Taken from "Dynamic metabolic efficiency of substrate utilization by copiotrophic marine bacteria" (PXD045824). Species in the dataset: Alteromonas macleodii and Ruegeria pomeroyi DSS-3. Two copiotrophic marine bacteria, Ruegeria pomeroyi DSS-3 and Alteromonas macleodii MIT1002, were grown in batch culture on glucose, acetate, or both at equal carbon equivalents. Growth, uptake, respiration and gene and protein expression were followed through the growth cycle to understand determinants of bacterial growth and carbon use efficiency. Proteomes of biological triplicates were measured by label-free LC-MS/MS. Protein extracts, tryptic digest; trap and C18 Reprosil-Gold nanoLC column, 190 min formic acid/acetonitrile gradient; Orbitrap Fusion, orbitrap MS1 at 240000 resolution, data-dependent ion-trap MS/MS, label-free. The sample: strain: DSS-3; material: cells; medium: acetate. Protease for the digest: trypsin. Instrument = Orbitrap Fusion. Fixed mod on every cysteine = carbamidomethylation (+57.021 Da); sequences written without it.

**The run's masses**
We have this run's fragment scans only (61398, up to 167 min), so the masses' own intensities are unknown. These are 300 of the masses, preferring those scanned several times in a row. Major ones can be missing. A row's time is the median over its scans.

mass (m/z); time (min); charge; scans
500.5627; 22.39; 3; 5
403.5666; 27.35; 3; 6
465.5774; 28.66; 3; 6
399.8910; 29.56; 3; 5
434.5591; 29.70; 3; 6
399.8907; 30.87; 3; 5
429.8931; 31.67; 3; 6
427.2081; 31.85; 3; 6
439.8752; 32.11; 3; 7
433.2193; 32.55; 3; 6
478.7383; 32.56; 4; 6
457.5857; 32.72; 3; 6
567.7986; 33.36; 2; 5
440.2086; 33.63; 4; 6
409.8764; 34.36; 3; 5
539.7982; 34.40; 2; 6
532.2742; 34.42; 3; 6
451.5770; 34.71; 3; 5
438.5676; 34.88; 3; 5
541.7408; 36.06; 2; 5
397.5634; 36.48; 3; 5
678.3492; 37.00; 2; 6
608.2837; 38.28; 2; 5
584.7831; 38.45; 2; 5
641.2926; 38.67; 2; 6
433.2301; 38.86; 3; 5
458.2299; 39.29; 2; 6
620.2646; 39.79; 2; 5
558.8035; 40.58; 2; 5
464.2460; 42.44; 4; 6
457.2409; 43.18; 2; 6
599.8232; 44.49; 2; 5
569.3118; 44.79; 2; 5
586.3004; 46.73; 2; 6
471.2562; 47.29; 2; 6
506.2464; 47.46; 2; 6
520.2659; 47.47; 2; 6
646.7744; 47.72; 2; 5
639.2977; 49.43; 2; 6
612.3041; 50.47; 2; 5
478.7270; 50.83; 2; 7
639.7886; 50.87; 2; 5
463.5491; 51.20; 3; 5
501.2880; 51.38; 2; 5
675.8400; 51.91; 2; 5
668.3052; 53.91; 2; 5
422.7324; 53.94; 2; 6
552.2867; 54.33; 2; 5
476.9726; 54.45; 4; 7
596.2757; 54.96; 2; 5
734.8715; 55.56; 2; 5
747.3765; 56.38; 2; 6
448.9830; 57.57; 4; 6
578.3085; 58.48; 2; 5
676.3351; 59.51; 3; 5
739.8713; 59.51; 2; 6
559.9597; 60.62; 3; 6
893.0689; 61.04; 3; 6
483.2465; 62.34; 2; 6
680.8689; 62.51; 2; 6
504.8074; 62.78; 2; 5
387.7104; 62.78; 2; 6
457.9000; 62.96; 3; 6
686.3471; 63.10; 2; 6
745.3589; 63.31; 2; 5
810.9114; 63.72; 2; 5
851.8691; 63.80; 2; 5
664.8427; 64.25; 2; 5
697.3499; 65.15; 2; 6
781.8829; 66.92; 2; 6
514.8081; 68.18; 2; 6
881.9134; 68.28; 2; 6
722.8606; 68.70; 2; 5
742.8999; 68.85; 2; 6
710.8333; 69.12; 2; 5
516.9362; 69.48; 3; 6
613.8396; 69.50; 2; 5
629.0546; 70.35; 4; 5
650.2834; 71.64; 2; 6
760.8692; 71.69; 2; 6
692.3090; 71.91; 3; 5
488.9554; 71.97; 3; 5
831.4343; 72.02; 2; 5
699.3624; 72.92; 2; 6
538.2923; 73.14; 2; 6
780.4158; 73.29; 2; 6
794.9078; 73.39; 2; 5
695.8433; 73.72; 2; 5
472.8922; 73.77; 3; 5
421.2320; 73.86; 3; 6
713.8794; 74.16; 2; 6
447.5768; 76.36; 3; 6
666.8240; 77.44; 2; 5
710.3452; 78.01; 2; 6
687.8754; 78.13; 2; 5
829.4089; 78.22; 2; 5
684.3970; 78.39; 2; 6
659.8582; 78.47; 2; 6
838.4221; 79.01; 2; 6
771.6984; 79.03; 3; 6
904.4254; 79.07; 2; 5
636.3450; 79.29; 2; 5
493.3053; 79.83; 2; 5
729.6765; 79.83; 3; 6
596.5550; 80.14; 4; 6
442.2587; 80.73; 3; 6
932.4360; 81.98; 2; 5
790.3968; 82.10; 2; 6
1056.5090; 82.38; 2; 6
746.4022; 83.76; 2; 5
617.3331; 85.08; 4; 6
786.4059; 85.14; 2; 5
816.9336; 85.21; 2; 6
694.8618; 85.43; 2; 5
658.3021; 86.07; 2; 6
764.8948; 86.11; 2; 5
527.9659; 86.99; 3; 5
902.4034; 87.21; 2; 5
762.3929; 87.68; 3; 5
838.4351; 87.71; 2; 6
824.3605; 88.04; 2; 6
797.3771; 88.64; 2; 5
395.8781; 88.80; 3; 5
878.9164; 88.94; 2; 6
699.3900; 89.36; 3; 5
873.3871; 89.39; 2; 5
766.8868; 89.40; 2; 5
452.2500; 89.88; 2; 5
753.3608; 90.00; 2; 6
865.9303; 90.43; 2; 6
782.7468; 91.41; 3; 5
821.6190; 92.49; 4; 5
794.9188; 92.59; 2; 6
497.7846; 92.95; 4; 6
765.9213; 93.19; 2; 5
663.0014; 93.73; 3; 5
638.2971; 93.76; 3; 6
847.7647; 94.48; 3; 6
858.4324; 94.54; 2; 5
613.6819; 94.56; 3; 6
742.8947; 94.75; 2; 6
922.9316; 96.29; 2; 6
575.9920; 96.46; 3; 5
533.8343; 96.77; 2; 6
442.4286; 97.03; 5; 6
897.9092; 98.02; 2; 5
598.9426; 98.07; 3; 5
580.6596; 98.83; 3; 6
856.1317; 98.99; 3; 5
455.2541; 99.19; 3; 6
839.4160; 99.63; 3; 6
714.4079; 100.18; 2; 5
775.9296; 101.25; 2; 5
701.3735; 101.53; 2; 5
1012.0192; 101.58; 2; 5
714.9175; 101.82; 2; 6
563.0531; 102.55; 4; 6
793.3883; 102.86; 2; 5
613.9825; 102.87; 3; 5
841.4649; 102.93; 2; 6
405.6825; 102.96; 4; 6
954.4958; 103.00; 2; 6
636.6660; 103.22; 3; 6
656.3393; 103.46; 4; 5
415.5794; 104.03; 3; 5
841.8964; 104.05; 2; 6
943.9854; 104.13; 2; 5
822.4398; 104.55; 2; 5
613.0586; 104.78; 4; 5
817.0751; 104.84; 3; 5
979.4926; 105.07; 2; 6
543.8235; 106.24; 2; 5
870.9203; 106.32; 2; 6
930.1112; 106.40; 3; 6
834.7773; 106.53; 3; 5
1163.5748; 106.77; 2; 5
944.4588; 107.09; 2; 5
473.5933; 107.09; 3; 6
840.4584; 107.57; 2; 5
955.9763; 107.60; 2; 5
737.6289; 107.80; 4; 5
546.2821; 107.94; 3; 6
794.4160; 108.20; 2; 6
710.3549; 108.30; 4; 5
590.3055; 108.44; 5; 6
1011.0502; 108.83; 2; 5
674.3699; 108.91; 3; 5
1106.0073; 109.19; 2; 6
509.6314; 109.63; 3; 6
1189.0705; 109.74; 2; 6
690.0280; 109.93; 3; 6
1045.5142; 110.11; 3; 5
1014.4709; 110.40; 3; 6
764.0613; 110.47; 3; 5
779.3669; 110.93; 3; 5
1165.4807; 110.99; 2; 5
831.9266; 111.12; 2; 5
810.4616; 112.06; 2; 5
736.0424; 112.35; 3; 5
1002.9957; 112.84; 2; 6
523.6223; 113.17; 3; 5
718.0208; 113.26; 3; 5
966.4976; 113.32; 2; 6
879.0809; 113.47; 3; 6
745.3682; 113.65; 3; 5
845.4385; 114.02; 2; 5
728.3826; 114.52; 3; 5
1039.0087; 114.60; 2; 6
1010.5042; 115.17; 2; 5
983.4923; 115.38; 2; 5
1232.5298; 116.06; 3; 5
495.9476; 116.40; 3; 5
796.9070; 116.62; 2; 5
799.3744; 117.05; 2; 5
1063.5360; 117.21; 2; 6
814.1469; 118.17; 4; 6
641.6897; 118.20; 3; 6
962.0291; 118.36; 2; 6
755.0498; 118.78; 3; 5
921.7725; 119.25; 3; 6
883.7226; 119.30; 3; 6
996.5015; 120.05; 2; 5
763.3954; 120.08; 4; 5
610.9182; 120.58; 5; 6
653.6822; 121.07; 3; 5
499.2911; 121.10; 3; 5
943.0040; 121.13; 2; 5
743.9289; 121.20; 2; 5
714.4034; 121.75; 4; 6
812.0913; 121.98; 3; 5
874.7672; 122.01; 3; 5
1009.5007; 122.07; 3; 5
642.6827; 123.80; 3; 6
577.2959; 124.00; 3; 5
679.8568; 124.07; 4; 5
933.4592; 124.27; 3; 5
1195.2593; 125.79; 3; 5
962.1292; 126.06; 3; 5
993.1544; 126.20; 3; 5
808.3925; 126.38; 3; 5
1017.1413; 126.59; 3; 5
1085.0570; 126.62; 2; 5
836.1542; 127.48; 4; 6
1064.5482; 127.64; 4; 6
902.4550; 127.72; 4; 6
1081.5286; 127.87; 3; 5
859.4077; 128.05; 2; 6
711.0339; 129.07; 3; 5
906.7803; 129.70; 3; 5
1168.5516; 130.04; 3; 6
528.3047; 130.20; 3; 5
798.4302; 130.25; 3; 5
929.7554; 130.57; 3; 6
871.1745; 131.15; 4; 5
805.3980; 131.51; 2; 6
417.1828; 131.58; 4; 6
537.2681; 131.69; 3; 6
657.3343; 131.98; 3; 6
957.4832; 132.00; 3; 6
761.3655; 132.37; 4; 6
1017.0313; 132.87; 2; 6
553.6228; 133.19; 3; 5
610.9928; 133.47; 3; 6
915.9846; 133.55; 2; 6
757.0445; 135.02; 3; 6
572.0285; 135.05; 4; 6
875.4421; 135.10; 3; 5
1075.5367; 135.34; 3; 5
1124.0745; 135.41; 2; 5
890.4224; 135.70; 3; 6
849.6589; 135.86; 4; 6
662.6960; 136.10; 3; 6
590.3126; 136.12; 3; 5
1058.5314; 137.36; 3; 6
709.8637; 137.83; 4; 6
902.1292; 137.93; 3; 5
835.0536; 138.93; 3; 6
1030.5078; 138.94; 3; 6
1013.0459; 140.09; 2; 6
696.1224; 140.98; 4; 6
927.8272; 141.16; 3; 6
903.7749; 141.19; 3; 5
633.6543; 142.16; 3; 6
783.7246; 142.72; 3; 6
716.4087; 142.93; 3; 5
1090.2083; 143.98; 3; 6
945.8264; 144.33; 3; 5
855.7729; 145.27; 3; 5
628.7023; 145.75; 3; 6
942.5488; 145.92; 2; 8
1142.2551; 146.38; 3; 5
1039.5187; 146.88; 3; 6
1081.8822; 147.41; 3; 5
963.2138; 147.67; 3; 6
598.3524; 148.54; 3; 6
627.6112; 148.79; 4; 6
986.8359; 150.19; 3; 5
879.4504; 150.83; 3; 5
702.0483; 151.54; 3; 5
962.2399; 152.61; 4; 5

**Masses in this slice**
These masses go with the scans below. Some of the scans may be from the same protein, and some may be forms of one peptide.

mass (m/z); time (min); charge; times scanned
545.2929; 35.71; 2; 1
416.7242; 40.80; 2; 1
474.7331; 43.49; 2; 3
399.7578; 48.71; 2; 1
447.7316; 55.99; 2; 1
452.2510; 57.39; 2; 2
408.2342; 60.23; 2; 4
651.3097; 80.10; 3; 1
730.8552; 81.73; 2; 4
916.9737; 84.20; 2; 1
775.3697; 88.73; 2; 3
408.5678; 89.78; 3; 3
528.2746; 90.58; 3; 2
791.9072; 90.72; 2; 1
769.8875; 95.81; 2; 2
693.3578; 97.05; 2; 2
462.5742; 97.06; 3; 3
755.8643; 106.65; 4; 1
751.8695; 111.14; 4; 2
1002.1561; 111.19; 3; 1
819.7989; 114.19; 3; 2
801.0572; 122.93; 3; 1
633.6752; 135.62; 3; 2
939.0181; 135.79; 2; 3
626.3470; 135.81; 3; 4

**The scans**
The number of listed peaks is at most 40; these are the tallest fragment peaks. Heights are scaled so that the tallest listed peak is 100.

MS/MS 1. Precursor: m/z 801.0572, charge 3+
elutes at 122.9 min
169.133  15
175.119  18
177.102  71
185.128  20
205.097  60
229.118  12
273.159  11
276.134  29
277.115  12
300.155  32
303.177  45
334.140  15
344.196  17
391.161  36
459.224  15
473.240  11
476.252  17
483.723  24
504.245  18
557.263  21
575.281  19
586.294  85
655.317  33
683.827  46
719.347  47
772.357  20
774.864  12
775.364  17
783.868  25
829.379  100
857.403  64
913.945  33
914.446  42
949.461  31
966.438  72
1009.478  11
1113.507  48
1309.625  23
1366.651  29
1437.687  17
Candidates:
- GFADLALFEAGPVFHGGEPGEQR	0.99
From: Phenylalanine--tRNA ligase beta subunit (pheT, Q5LMS3)
Interpreted peaks:
y1 175.119
a2 177.102
LA internal 185.128
b2 205.097
DL internal 229.118
b3 276.134
ADL internal 300.155
y2 303.177
FAD internal 334.140
PVF internal 344.196
b4 391.161
a5 476.252
y9²⁺ 483.723
b5 504.245
b6 575.281
y5 586.294
y12²⁺ 655.317
y13²⁺ 683.827
y14²⁺ 719.347
y7 772.357
y15-H2O²⁺ 774.864
y15-H2O²⁺ isotope 775.364
y15²⁺ 783.868
y8 829.379
y16²⁺ 857.403
y17²⁺ 913.945
y17²⁺ isotope 914.446
y18²⁺ 949.461
y9 966.438
y10 1113.507
y12 1309.625
y13 1366.651
y14 1437.687

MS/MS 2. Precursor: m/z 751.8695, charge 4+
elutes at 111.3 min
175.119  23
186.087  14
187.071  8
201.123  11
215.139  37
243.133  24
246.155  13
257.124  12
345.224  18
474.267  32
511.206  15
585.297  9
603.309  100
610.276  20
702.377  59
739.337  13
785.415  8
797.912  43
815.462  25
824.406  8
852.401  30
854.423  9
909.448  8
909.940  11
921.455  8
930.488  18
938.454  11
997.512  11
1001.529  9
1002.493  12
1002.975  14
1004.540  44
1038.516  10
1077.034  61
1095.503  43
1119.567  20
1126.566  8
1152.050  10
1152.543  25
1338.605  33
Candidates:
- LEGNMAHVPSWRPDVQGEADLVEEVAR	0.99
From: Phenylalanine--tRNA ligase beta subunit (pheT, Q5LMS3)
Interpreted peaks:
y1 175.119
QG internal 186.087
EG internal 187.071
a2 215.139
b2 243.133
y2 246.155
y3 345.224
y4 474.267
y5-H2O 585.297
y5 603.309
y6 702.377
y7 815.462
a8 824.406
b8 852.401
b16²⁺ 909.448
y25³⁺ 921.455
y8 930.488
y9 1001.529
y19²⁺ 1077.034
b20²⁺ 1095.503
y20²⁺ 1126.566
b21²⁺ 1152.050
b21²⁺ isotope 1152.543

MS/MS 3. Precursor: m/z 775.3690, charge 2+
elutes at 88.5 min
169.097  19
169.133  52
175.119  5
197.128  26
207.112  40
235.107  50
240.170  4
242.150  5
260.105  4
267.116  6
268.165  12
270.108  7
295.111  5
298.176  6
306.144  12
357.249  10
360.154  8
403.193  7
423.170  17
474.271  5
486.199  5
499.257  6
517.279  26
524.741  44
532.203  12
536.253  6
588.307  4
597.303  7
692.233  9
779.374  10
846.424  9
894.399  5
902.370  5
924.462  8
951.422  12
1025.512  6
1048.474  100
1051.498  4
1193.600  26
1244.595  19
Candidates:
- AYAPVPGDFDCPIK	0.99
From: Phenylalanine--tRNA ligase beta subunit (pheT, Q5LMS3)
Interpreted peaks:
AP internal 169.097
PV-CO internal 169.133
PV internal 197.128
a2 207.112
b2 235.107
APV internal 268.165
PGD internal 270.108
b3 306.144
y3 357.249
b4 403.193
DCPI internal 486.199
y4 517.279
y9²⁺ 524.741
PGDFD internal 532.203
PGDFDC internal 692.233
y6 779.374
y7 894.399
y8 951.422
y9 1048.474
y11 1244.595
Another precursor seems to contribute: YMQLVPVTSNPATGAAHAAEAAR (3+), giving y1 175.119, b2 295.111, b3 423.170, b4 536.253, y6 588.307, y10 924.462, y11 1025.512, y13 1193.600

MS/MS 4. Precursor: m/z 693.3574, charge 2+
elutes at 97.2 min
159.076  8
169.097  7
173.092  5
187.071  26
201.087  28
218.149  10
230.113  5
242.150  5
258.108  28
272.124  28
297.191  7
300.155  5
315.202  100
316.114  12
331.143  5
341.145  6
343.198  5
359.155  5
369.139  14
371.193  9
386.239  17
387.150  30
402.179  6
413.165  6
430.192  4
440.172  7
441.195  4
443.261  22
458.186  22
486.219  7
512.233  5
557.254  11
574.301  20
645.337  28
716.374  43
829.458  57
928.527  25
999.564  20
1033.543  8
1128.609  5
Candidates:
- ADAEAVLAAMGAPAK	0.99
From: Phenylalanine--tRNA ligase beta subunit (pheT, Q5LMS3)
Interpreted peaks:
a2 159.076
AP internal 169.097
AE-CO internal 173.092
b2 187.071
AE internal 201.087
y2 218.149
a3 230.113
b3 258.108
AEA internal 272.124
y3-H2O 297.191
EAV internal 300.155
y3 315.202
DAE internal 316.114
AAMG internal 331.143
a4 359.155
b4-H2O 369.139
AEAV internal 371.193
y4 386.239
b4 387.150
a5 430.192
b5-H2O 440.172
y5 443.261
b5 458.186
b6 557.254
y6 574.301
y7 645.337
y8 716.374
y9 829.458
y10 928.527
y11 999.564
y12 1128.609

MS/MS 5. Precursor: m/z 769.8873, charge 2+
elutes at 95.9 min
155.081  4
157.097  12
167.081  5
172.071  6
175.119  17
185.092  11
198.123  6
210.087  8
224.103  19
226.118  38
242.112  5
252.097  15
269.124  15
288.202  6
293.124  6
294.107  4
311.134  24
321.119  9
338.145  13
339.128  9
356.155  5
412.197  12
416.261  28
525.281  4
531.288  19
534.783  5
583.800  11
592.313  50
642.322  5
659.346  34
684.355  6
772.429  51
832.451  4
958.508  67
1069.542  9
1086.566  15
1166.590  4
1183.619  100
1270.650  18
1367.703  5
Candidates:
- NGPSPQWLQDQLR	0.99
From: Phenylalanine--tRNA ligase beta subunit (pheT, Q5LMS3)
Interpreted peaks:
GP internal 155.081
PS-CO internal 157.097
PS-H2O internal 167.081
b2 172.071
y1 175.119
PS internal 185.092
PQ-CO internal 198.123
GPS-H2O internal 224.103
PQ internal 226.118
GPS internal 242.112
b3-NH3 252.097
b3 269.124
y2 288.202
b4-H2O 338.145
b4-NH3 339.128
b4 356.155
PQW internal 412.197
y3 416.261
PQWL internal 525.281
y4 531.288
y8-H2O²⁺ 534.783
y9-NH3²⁺ 583.800
y9²⁺ 592.313
y5-NH3 642.322
y5 659.346
y11²⁺ 684.355
y6 772.429
y7 958.508
y8-NH3 1069.542
y8 1086.566
y9-NH3 1166.590
y9 1183.619
y10 1270.650
y11 1367.703

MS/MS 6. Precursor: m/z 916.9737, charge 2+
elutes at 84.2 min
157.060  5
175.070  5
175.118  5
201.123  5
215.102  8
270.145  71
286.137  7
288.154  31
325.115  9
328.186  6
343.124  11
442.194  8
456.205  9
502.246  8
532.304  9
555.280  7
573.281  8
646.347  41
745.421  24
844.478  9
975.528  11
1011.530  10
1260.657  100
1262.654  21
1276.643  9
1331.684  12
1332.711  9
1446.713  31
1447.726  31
Candidates:
- SSIVDAPSTMVVNGTQVK	0.99
From: Glyceraldehyde-3-phosphate dehydrogenase (gap-4, Q5LLP4)
Interpreted peaks:
b2-H2O 157.060
b2 175.070
SI internal 201.123
VD internal 215.102
b3-H2O 270.145
VDA internal 286.137
b3 288.154
IVD internal 328.186
b5 502.246
y5 532.304
b6-H2O 555.280
b6 573.281
y6 646.347
y7 745.421
y8 844.478
y9 975.528
y12 1260.657
y13 1331.684
y14 1446.713
y14 isotope 1447.726

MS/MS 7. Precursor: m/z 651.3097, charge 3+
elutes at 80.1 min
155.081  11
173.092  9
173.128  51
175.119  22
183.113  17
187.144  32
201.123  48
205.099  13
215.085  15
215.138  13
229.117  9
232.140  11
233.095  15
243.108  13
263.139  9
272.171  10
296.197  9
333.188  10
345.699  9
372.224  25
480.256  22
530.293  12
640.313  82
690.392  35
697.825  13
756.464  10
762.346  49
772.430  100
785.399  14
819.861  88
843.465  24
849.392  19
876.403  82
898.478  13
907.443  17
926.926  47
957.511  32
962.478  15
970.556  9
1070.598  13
Candidates:
- VTIDEDTRDGCPLFTGR	0.99
From: Phenylalanine--tRNA ligase beta subunit (pheT, Q5LMS3)
Interpreted peaks:
a2 173.128
y1 175.119
b2-H2O 183.113
TI-CO internal 187.144
b2 201.123
TI internal 215.138
ID internal 229.117
y2 232.140
b3-H2O 296.197
y3 333.188
y6²⁺ 345.699
y4 480.256
y11²⁺ 640.313
y6 690.392
y12²⁺ 697.825
y13²⁺ 762.346
y14²⁺ 819.861
y15²⁺ 876.403
y8 907.443
y16²⁺ 926.926
Another precursor seems to contribute: ATGVDVLISAPQK (2+), giving b2 173.092, y3 372.224, y5 530.293, y7 756.464, y9 970.556

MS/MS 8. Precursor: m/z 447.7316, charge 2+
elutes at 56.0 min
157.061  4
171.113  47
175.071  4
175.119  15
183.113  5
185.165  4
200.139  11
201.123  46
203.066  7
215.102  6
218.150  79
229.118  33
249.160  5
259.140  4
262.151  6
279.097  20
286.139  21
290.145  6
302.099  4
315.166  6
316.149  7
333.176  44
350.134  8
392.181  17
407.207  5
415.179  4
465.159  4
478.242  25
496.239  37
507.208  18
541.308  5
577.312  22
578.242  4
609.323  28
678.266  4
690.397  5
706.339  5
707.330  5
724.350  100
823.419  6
Candidates:
- AVDLYDAK	0.99
From: Phenylalanine--tRNA ligase beta subunit (pheT, Q5LMS3)
Interpreted peaks:
b2 171.113
y2-H2O 200.139
y2-NH3 201.123
VD internal 215.102
y2 218.150
DL internal 229.118
YD internal 279.097
b3 286.139
y3-H2O 315.166
y3-NH3 316.149
y3 333.176
YDA internal 350.134
DLY internal 392.181
y4 496.239
DLYD internal 507.208
y5 609.323
y6-H2O 706.339
y6-NH3 707.330
y6 724.350
y7 823.419
Another precursor seems to contribute: SDIVAMTR (2+), giving y1 175.119, b2 203.066, y3 407.207, y4 478.242, y5 577.312, y6 690.397

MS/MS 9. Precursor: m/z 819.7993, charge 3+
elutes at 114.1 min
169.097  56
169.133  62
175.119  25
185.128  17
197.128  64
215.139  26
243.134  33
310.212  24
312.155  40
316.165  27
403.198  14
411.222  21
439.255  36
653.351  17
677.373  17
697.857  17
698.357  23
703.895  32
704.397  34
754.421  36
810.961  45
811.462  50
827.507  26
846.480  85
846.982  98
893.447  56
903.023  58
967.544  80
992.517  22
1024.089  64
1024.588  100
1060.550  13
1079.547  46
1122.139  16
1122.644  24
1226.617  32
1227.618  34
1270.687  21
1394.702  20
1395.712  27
Candidates:
- VDPVIEIAITPNRPDALGVAGIAR	0.90
From: Phenylalanine--tRNA ligase beta subunit (pheT, Q5LMS3)
Interpreted peaks:
y1 175.119
PVI internal 310.212
b3 312.155
b4 411.222
PVIE internal 439.255
b6 653.351
y14²⁺ 703.895
y14²⁺ isotope 704.397
y15²⁺ 754.421
y16²⁺ 810.961
y16²⁺ isotope 811.462
y9 827.507
y17²⁺ 846.480
y17²⁺ isotope 846.982
y18²⁺ 903.023
y19²⁺ 967.544
y20²⁺ 1024.089
y20²⁺ isotope 1024.588
y22²⁺ 1122.139
y22²⁺ isotope 1122.644
Another precursor seems to contribute: IEPAFSVSEFVQGAR (2+), giving b2 243.134, y6 677.373, y8 893.447, y9 992.517, y10 1079.547, y11 1226.617, y13 1394.702

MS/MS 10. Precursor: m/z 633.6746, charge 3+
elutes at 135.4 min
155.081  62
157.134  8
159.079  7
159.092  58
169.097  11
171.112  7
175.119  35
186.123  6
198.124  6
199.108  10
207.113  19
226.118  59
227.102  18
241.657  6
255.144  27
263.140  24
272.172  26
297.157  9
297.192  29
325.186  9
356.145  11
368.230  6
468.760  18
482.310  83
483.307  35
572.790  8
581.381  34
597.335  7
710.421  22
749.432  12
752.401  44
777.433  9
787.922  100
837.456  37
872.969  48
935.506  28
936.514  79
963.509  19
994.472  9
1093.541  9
Candidates: no peptide assigned

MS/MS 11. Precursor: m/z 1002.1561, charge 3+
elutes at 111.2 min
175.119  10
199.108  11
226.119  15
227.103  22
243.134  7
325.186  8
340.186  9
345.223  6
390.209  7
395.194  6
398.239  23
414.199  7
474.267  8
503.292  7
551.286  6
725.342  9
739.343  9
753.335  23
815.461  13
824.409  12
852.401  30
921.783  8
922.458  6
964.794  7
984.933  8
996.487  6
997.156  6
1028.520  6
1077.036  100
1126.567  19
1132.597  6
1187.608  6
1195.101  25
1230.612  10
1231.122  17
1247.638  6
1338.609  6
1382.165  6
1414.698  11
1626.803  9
Same neutral mass as scan 2, in a different charge state and at about the same time. The peaks in common include that scan's b2, b8, y1, y3, y4, y7, y19²⁺ and y20²⁺.
Candidates:
- LEGNMAHVPSWRPDVQGEADLVEEVAR	0.99
From: Phenylalanine--tRNA ligase beta subunit (pheT, Q5LMS3)
Interpreted peaks:
y1 175.119
b2 243.134
y3 345.223
b4 414.199
y4 474.267
a7 725.342
b7 753.335
y7 815.461
a8 824.409
b8 852.401
precursor-NH3³⁺ 996.487
y18²⁺ 1028.520
y19²⁺ 1077.036
y20²⁺ 1126.567
y21²⁺ 1195.101
y22²⁺ 1230.612
y22²⁺ isotope 1231.122
y15 1626.803

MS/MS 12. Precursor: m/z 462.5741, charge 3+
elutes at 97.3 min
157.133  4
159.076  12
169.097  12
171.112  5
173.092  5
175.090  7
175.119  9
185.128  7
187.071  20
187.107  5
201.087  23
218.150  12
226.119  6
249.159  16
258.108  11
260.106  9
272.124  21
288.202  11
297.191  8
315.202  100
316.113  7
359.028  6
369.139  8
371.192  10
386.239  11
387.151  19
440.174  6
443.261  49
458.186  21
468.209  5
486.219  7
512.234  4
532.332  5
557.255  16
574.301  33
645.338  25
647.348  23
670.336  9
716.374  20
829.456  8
Same neutral mass as scan 4, in a different charge state and at about the same time. The peaks in common include that scan's y2, y3, y4, y5, y6, y7, y8 and y9.
Candidates:
- ADAEAVLAAMGAPAK	0.99
From: Phenylalanine--tRNA ligase beta subunit (pheT, Q5LMS3)
Interpreted peaks:
LA-CO internal 157.133
a2 159.076
AP internal 169.097
AV internal 171.112
AE-CO internal 173.092
LA internal 185.128
b2 187.071
AE internal 201.087
y2 218.150
GAP internal 226.119
b3 258.108
AMG internal 260.106
AEA internal 272.124
y3-H2O 297.191
y3 315.202
DAE internal 316.113
b4-H2O 369.139
AEAV internal 371.192
y4 386.239
b4 387.151
b5-H2O 440.174
y5 443.261
b5 458.186
b6 557.255
y6 574.301
y7 645.338
b7 670.336
y8 716.374
y9 829.456

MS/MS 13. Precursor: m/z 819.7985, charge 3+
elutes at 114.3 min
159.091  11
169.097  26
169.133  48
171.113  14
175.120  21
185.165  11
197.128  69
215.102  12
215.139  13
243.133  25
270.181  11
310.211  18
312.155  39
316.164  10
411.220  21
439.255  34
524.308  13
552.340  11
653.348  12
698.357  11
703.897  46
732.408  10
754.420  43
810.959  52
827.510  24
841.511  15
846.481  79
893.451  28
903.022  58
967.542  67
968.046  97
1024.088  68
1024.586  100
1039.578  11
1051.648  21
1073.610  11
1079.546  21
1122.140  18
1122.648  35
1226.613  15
Same precursor as scan 9 and at about the same time. Recurring here: scan 9's y14²⁺, y15²⁺, y16²⁺, y17²⁺, y18²⁺, y19²⁺, y20²⁺ and y22²⁺.
Candidates:
- VDPVIEIAITPNRPDALGVAGIAR	0.99
From: Phenylalanine--tRNA ligase beta subunit (pheT, Q5LMS3)
Interpreted peaks:
PV-CO internal 169.133
LG internal 171.113
y1 175.120
PV internal 197.128
b2 215.102
IT internal 215.139
IE internal 243.133
LGV internal 270.181
PVI internal 310.211
b3 312.155
b4 411.220
PVIE internal 439.255
b5 524.308
PVIEI internal 552.340
b6 653.348
y14²⁺ 703.897
y15²⁺ 754.420
y16²⁺ 810.959
y9 827.510
y17²⁺ 846.481
y18²⁺ 903.022
y19²⁺ 967.542
y19²⁺ isotope 968.046
y20²⁺ 1024.088
y20²⁺ isotope 1024.586
y11 1039.578
y21²⁺ 1073.610
y22²⁺ 1122.140
y22²⁺ isotope 1122.648

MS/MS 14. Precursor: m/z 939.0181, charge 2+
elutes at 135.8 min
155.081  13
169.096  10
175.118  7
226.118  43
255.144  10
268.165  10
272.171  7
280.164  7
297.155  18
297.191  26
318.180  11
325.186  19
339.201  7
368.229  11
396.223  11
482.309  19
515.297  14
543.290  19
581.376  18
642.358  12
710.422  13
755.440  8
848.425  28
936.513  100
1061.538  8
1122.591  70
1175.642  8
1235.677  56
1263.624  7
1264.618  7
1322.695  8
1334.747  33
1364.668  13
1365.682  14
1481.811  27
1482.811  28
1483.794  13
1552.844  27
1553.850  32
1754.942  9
Candidates:
- GPAVAFVLWPEEVPLPR	0.99
From: Phenylalanine--tRNA ligase beta subunit (pheT, Q5LMS3)
Interpreted peaks:
b2 155.081
PA internal 169.096
y1 175.118
b3 226.118
y2-NH3 255.144
PAV internal 268.165
y2 272.171
a4 297.191
VAF internal 318.180
b4 325.186
PAVA internal 339.201
y3-NH3 368.229
b5 396.223
y4 482.309
a6 515.297
b6 543.290
y5 581.376
b7 642.358
y6 710.422
b8 755.440
y8 936.513
y9 1122.591
y10 1235.677
y11 1334.747
y12 1481.811
y12 isotope 1482.811
y13 1552.844
y13 isotope 1553.850

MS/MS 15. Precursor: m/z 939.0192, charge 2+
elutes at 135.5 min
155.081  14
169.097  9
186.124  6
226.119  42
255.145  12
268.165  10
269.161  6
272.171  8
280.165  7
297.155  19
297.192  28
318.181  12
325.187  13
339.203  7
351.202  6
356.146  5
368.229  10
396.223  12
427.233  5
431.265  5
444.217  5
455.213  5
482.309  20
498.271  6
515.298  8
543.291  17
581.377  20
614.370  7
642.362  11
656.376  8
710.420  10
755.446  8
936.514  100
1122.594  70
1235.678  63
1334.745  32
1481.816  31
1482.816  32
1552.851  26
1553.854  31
Same precursor as scan 14 and at about the same time. The peaks in common include scan 14's y5, y6, y8, y9, y10, y11, y12 and y13.
Candidates:
- GPAVAFVLWPEEVPLPR	0.99
From: Phenylalanine--tRNA ligase beta subunit (pheT, Q5LMS3)
Interpreted peaks:
b2 155.081
PA internal 169.097
b3 226.119
y2-NH3 255.145
PAV internal 268.165
y2 272.171
a4 297.192
VAF internal 318.181
b4 325.187
PAVA internal 339.203
PEE internal 356.146
y3-NH3 368.229
b5 396.223
AFVL internal 431.265
PEEV internal 455.213
y4 482.309
a6 515.298
b6 543.291
y5 581.377
a7 614.370
b7 642.362
y6 710.420
b8 755.446
y8 936.514
y9 1122.594
y10 1235.678
y11 1334.745
y12 1481.816
y12 isotope 1482.816
y13 1552.851
y13 isotope 1553.854

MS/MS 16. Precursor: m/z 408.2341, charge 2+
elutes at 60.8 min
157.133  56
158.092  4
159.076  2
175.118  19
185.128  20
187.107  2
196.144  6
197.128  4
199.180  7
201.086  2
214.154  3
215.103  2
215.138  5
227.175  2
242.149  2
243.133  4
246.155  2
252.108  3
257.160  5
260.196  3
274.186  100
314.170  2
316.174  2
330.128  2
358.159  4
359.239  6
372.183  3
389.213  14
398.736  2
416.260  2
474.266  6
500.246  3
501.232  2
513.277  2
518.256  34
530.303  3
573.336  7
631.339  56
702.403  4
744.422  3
Candidates:
- ALIEDVR	0.99
From: Phenylalanine--tRNA ligase beta subunit (pheT, Q5LMS3)
Interpreted peaks:
a2 157.133
y1-NH3 158.092
y1 175.118
b2 185.128
DV-CO internal 187.107
LI-CO internal 199.180
DV internal 215.103
IE-CO internal 215.138
LI internal 227.175
IE internal 243.133
y2-NH3 257.160
y2 274.186
y5²⁺ 316.174
IED internal 358.159
y3-NH3 372.183
y3 389.213
y4-H2O 500.246
y4-NH3 501.232
y4 518.256
y5 631.339
y6 744.422

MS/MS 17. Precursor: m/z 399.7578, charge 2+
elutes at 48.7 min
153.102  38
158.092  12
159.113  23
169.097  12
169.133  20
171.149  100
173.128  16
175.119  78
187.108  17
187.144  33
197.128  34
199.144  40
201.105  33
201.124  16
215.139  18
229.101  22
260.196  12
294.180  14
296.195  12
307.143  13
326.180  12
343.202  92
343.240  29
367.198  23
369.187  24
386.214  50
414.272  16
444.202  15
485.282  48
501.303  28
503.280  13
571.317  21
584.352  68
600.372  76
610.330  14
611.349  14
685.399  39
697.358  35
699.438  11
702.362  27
Candidates:
- VVVSAPVK	0.99
From: Glyceraldehyde-3-phosphate dehydrogenase (gap-4, Q5LLP4)
Interpreted peaks:
a2 171.149
b2 199.144
y4 414.272
y5 501.303
y6 600.372
y7 699.438

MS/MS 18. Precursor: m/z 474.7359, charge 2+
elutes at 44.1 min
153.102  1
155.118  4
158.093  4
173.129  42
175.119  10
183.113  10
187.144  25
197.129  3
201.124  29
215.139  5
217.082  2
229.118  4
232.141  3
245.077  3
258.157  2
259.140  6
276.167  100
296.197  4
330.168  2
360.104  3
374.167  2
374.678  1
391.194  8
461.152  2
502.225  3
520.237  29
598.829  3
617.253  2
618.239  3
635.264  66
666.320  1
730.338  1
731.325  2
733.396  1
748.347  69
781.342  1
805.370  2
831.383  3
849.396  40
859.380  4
Compared with scan 7, this peptide measures about 1003.45 Da lighter. Shared peaks include scan 7's b2 and y1. Moved by the same mass, divided by the ion's charge: that scan's y15²⁺ to 374.678 (y6²⁺ here).
Candidates:
- VTIDEDTR	0.99
From: Phenylalanine--tRNA ligase beta subunit (pheT, Q5LMS3)
Interpreted peaks:
y1-NH3 158.093
a2 173.129
y1 175.119
b2-H2O 183.113
TI-CO internal 187.144
TI-H2O internal 197.129
b2 201.124
TI internal 215.139
DT internal 217.082
ID internal 229.118
DE internal 245.077
y2-H2O 258.157
y2-NH3 259.140
y2 276.167
b3-H2O 296.197
TID internal 330.168
DED internal 360.104
y3-NH3 374.167
y6²⁺ 374.678
y3 391.194
DEDT internal 461.152
y4-H2O 502.225
y4 520.237
y5-H2O 617.253
y5-NH3 618.239
y5 635.264
y6-H2O 730.338
y6-NH3 731.325
y6 748.347
y7-H2O 831.383
y7 849.396

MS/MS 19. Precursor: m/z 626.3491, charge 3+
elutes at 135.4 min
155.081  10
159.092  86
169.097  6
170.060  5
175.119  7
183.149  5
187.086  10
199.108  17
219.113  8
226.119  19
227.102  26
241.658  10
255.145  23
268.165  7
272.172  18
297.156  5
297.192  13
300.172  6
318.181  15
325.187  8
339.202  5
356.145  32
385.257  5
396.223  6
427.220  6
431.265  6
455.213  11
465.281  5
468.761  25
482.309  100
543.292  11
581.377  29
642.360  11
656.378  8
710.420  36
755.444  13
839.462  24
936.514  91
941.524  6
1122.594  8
The same neutral mass as scan 15, in a different charge state and at about the same time. Shared peaks include scan 15's b7, b8, y2, y4, y5, y6, y8 and y9.
Candidates:
- GPAVAFVLWPEEVPLPR	0.99
From: Phenylalanine--tRNA ligase beta subunit (pheT, Q5LMS3)
Interpreted peaks:
b2 155.081
immonium W 159.092
PA internal 169.097
y1 175.119
PE-CO internal 199.108
AF internal 219.113
b3 226.119
PE internal 227.102
y4²⁺ 241.658
y2-NH3 255.145
PAV internal 268.165
y2 272.172
a4 297.192
LW internal 300.172
VAF internal 318.181
b4 325.187
PAVA internal 339.202
PEE internal 356.145
y3 385.257
b5 396.223
AFVL internal 431.265
PEEV internal 455.213
y4-NH3 465.281
y8²⁺ 468.761
y4 482.309
b6 543.292
y5 581.377
b7 642.360
y6 710.420
b8 755.444
y7 839.462
y8 936.514
b9 941.524
y9 1122.594

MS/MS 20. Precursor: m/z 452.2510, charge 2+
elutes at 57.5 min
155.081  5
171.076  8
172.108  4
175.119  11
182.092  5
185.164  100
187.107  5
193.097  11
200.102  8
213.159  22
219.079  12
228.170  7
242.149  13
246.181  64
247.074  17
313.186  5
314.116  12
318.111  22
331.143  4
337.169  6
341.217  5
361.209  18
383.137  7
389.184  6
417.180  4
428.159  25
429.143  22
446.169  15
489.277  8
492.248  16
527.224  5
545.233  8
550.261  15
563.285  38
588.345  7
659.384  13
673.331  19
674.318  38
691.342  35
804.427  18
Candidates:
- VLQAMDVK	0.99
From: Phenylalanine--tRNA ligase beta subunit (pheT, Q5LMS3)
Interpreted peaks:
QA-CO internal 172.108
a2 185.164
QA internal 200.102
b2 213.159
MD-CO internal 219.079
y2-H2O 228.170
LQ internal 242.149
y2 246.181
MD internal 247.074
LQA internal 313.186
AMD internal 318.111
QAM internal 331.143
y6-H2O²⁺ 337.169
b3 341.217
y3 361.209
AMDV internal 417.180
QAMD internal 446.169
y4 492.248
y5 563.285
y6-H2O 673.331
y6-NH3 674.318
y6 691.342
y7 804.427

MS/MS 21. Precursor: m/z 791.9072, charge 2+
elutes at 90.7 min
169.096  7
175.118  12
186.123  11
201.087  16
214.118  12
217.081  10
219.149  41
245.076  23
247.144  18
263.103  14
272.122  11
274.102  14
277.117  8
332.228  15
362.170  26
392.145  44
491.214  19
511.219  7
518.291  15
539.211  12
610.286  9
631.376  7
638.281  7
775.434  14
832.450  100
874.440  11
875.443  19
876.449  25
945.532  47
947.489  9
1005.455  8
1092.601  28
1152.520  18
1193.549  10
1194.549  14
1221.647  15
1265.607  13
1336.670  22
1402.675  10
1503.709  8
Candidates:
- VFDEFIGGSLGEGKK	0.99
From: Phenylalanine--tRNA ligase beta subunit (pheT, Q5LMS3)
Interpreted peaks:
GK internal 186.123
DE-CO internal 217.081
a2 219.149
DE internal 245.076
b2 247.144
FD internal 263.103
EF internal 277.117
y3 332.228
b3 362.170
FDE internal 392.145
b4 491.214
y5 518.291
FDEF internal 539.211
a5 610.286
y6 631.376
b5 638.281
y8 775.434
y9 832.450
y10 945.532
y11 1092.601
y12 1221.647
y13 1336.670
Another precursor seems to contribute: AAAEAGAACVTHLFNAQSQMGNR (3+), giving y1 175.118, b3 214.118, y9 1005.455, y10 1152.520, y11 1265.607, y13 1503.709

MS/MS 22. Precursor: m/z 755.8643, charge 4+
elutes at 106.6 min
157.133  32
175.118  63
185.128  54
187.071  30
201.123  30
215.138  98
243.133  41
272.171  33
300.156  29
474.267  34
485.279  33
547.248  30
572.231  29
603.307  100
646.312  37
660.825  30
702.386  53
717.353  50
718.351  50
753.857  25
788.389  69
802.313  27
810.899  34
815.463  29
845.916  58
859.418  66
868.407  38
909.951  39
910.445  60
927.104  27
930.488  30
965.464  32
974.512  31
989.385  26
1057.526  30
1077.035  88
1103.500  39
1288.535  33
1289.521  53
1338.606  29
Against scan 2, this peptide measures about 15.98 Da heavier. The peaks in common include that scan's b2, y1, y4, y5, y6, y7, y8 and y19²⁺. Shifted by that mass, divided by the ion's charge: that scan's b20²⁺ to 1103.500.
Candidates:
- LEGNM[Oxidation]AHVPSWRPDVQGEADLVEEVAR	0.90
From: Phenylalanine--tRNA ligase beta subunit (pheT, Q5LMS3)
Interpreted peaks:
y1 175.118
EG internal 187.071
a2 215.138
b2 243.133
b3 300.156
y4 474.267
y5 603.307
y6 702.386
y19³⁺ 718.351
y7 815.463
b8 868.407
y8 930.488
b9 965.464
y19²⁺ 1077.035
b20²⁺ 1103.500
b24²⁺ 1338.606

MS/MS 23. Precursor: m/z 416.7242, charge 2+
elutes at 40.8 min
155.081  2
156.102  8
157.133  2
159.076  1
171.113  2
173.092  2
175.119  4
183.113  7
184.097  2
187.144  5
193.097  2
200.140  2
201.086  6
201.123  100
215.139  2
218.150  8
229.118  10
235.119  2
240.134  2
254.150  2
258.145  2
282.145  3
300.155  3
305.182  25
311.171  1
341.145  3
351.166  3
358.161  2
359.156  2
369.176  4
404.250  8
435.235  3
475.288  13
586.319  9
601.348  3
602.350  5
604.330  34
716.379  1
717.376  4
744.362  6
Candidates:
- DIEAVSAK	0.99
From: Phenylalanine--tRNA ligase beta subunit (pheT, Q5LMS3)
Interpreted peaks:
SA internal 159.076
AV internal 171.113
EA-CO internal 173.092
y2-H2O 200.140
EA internal 201.086
a2 201.123
y2 218.150
b2 229.118
AVS-H2O internal 240.134
AVS internal 258.145
EAV-H2O internal 282.145
EAV internal 300.155
y3 305.182
b3 358.161
y4 404.250
y5 475.288
y6-H2O 586.319
y6 604.330

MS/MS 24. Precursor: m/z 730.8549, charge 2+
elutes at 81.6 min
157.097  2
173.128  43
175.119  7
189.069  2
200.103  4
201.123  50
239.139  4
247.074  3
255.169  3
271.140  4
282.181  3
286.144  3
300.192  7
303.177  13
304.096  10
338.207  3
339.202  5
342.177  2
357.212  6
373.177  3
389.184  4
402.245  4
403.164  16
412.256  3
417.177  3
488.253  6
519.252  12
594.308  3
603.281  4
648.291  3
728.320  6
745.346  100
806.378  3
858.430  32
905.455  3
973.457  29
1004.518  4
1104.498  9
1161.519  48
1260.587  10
Candidates:
- SLVGMDIPESEQR	0.99
From: Phenylalanine--tRNA ligase beta subunit (pheT, Q5LMS3)
Interpreted peaks:
VG internal 157.097
a2 173.128
y1 175.119
GM internal 189.069
b2 201.123
MD internal 247.074
b3-H2O 282.181
b3 300.192
y2 303.177
GMD internal 304.096
b4-H2O 339.202
b4 357.212
y6²⁺ 373.177
VGMD internal 403.164
GMDI internal 417.177
b5 488.253
y4 519.252
b6 603.281
y5 648.291
y6-NH3 728.320
y6 745.346
y7 858.430
y8 973.457
y9 1104.498
y10 1161.519
y11 1260.587

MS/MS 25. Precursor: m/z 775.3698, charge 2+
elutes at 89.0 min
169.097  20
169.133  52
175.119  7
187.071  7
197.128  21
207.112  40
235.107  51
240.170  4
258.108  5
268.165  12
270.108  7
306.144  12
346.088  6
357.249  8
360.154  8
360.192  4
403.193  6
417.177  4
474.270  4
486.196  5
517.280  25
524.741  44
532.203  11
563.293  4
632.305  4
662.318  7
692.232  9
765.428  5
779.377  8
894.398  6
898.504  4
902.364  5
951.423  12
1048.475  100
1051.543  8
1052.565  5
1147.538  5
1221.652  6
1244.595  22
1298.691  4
The same precursor as scan 3. Recurring here: that scan's y3, y4, y6, y7, y8, y9, y9²⁺ and y11.
Candidates:
- AYAPVPGDFDCPIK	0.99
From: Phenylalanine--tRNA ligase beta subunit (pheT, Q5LMS3)
Interpreted peaks:
AP internal 169.097
PV-CO internal 169.133
PV internal 197.128
a2 207.112
b2 235.107
APV internal 268.165
PGD internal 270.108
b3 306.144
y3 357.249
b4 403.193
PGDF internal 417.177
y4 517.280
y9²⁺ 524.741
PGDFD internal 532.203
y5 632.305
PGDFDC internal 692.232
y6 779.377
y7 894.398
y8 951.423
y9 1048.475
y10 1147.538
y11 1244.595

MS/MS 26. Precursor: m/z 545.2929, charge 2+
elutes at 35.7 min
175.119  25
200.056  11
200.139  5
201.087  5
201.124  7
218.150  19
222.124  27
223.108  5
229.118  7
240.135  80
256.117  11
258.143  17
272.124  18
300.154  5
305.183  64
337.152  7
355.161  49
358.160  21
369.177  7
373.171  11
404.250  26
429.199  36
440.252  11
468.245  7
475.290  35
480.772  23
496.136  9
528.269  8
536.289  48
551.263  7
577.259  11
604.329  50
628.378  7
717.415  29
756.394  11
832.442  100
Compared with scan 23, this peptide measures about 257.14 Da heavier. Shared peaks include scan 23's y2, y3, y4, y5 and y6.
Candidates:
- EKDIEAVSAK	0.99
From: Phenylalanine--tRNA ligase beta subunit (pheT, Q5LMS3)
Interpreted peaks:
y2-H2O 200.139
EA internal 201.087
y2-NH3 201.124
y2 218.150
DI internal 229.118
b2-H2O 240.135
b2 258.143
EAV internal 300.154
y3 305.183
b3-H2O 355.161
DIE internal 358.160
b3 373.171
y4 404.250
DIEA internal 429.199
b4-H2O 468.245
y5 475.290
y9²⁺ 480.772
precursor-H2O²⁺ 536.289
y6 604.329
y7 717.415
y8 832.442

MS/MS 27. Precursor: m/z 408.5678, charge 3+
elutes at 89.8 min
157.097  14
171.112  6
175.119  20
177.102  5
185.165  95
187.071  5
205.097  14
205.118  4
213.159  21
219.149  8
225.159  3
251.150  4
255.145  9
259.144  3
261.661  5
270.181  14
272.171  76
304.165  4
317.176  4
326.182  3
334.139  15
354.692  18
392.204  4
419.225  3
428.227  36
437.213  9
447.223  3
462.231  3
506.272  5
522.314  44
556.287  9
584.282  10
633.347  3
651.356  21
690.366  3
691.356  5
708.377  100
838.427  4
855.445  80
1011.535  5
Candidates:
- VLGVFGELHPR	0.99
From: Phenylalanine--tRNA ligase beta subunit (pheT, Q5LMS3)
Interpreted peaks:
GV internal 157.097
LG internal 171.112
y1 175.119
FG-CO internal 177.102
a2 185.165
GE internal 187.071
FG internal 205.097
y3²⁺ 205.118
b2 213.159
LH internal 251.150
y2-NH3 255.145
y4²⁺ 261.661
b3 270.181
y2 272.171
GVF internal 304.165
y5-H2O²⁺ 317.176
y5²⁺ 326.182
FGE internal 334.139
y6²⁺ 354.692
y3-NH3 392.204
y7-H2O²⁺ 419.225
y7²⁺ 428.227
GELH internal 437.213
FGEL internal 447.223
y9²⁺ 506.272
y4 522.314
y5-H2O 633.347
y5 651.356
y6-H2O 690.366
y6-NH3 691.356
y6 708.377
y7 855.445
y9 1011.535

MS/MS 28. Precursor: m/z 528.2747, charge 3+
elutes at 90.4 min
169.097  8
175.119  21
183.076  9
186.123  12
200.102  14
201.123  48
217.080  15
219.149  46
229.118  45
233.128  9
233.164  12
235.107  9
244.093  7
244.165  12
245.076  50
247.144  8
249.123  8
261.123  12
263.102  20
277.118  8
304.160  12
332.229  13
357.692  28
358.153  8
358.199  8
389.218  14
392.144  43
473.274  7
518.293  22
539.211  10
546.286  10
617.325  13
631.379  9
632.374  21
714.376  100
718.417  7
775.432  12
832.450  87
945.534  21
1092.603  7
The same neutral mass as scan 21, at another charge and at about the same time. The peaks in common include scan 21's b2, y3, y5, y6, y8, y9, y10 and y11.
Candidates:
- VFDEFIGGSLGEGKK	0.99
From: Phenylalanine--tRNA ligase beta subunit (pheT, Q5LMS3)
Interpreted peaks:
a2 219.149
GEG internal 244.093
b2 247.144
y3 332.229
FDE internal 392.144
y10²⁺ 473.274
y5 518.293
FDEF internal 539.211
y6 631.379
y7 718.417
y8 775.432
y9 832.450
y10 945.534
y11 1092.603

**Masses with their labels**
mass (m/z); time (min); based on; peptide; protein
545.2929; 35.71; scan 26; EKDIEAVSAK; pheT
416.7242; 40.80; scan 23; DIEAVSAK; pheT
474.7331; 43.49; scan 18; VTIDEDTR; pheT
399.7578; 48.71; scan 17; VVVSAPVK; gap-4
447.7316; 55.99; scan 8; AVDLYDAK; pheT
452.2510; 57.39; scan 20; VLQAMDVK; pheT
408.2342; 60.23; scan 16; ALIEDVR; pheT
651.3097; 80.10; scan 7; VTIDEDTRDGCPLFTGR; pheT
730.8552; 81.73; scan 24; SLVGMDIPESEQR; pheT
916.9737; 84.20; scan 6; SSIVDAPSTMVVNGTQVK; gap-4
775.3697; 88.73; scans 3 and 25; AYAPVPGDFDCPIK; pheT
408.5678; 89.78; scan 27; VLGVFGELHPR; pheT
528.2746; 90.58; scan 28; VFDEFIGGSLGEGKK; pheT
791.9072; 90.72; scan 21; VFDEFIGGSLGEGKK; pheT
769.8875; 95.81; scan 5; NGPSPQWLQDQLR; pheT
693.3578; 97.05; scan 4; ADAEAVLAAMGAPAK; pheT
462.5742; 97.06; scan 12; ADAEAVLAAMGAPAK; pheT
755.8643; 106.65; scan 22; LEGNM[Oxidation]AHVPSWRPDVQGEADLVEEVAR; pheT
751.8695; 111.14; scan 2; LEGNMAHVPSWRPDVQGEADLVEEVAR; pheT
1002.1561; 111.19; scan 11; LEGNMAHVPSWRPDVQGEADLVEEVAR; pheT
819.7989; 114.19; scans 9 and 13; VDPVIEIAITPNRPDALGVAGIAR; pheT
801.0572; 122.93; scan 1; GFADLALFEAGPVFHGGEPGEQR; pheT
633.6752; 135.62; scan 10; unknown; -
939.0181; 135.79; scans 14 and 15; GPAVAFVLWPEEVPLPR; pheT
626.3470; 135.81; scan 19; GPAVAFVLWPEEVPLPR; pheT

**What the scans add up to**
- Scans 1, 2, 3, 4, 5, 7, 8, 9, 11, 12, 13, 14, 15, 16, 18, 19, 20, 21, 22, 23, 24, 25, 26, 27 and 28: 17 peptides of Phenylalanine--tRNA ligase beta subunit (pheT, Q5LMS3). These scans cover residues 158-181, 195-225, 232-244, 418-430, 440-466, 565-587, 609-631, 657-692, 736-757 and 774-783 of its 798 residues.
- Scans 6 and 17: 2 peptides of Glyceraldehyde-3-phosphate dehydrogenase (gap-4, Q5LLP4). These scans cover residues 114-121 and 289-306 of its 332 residues.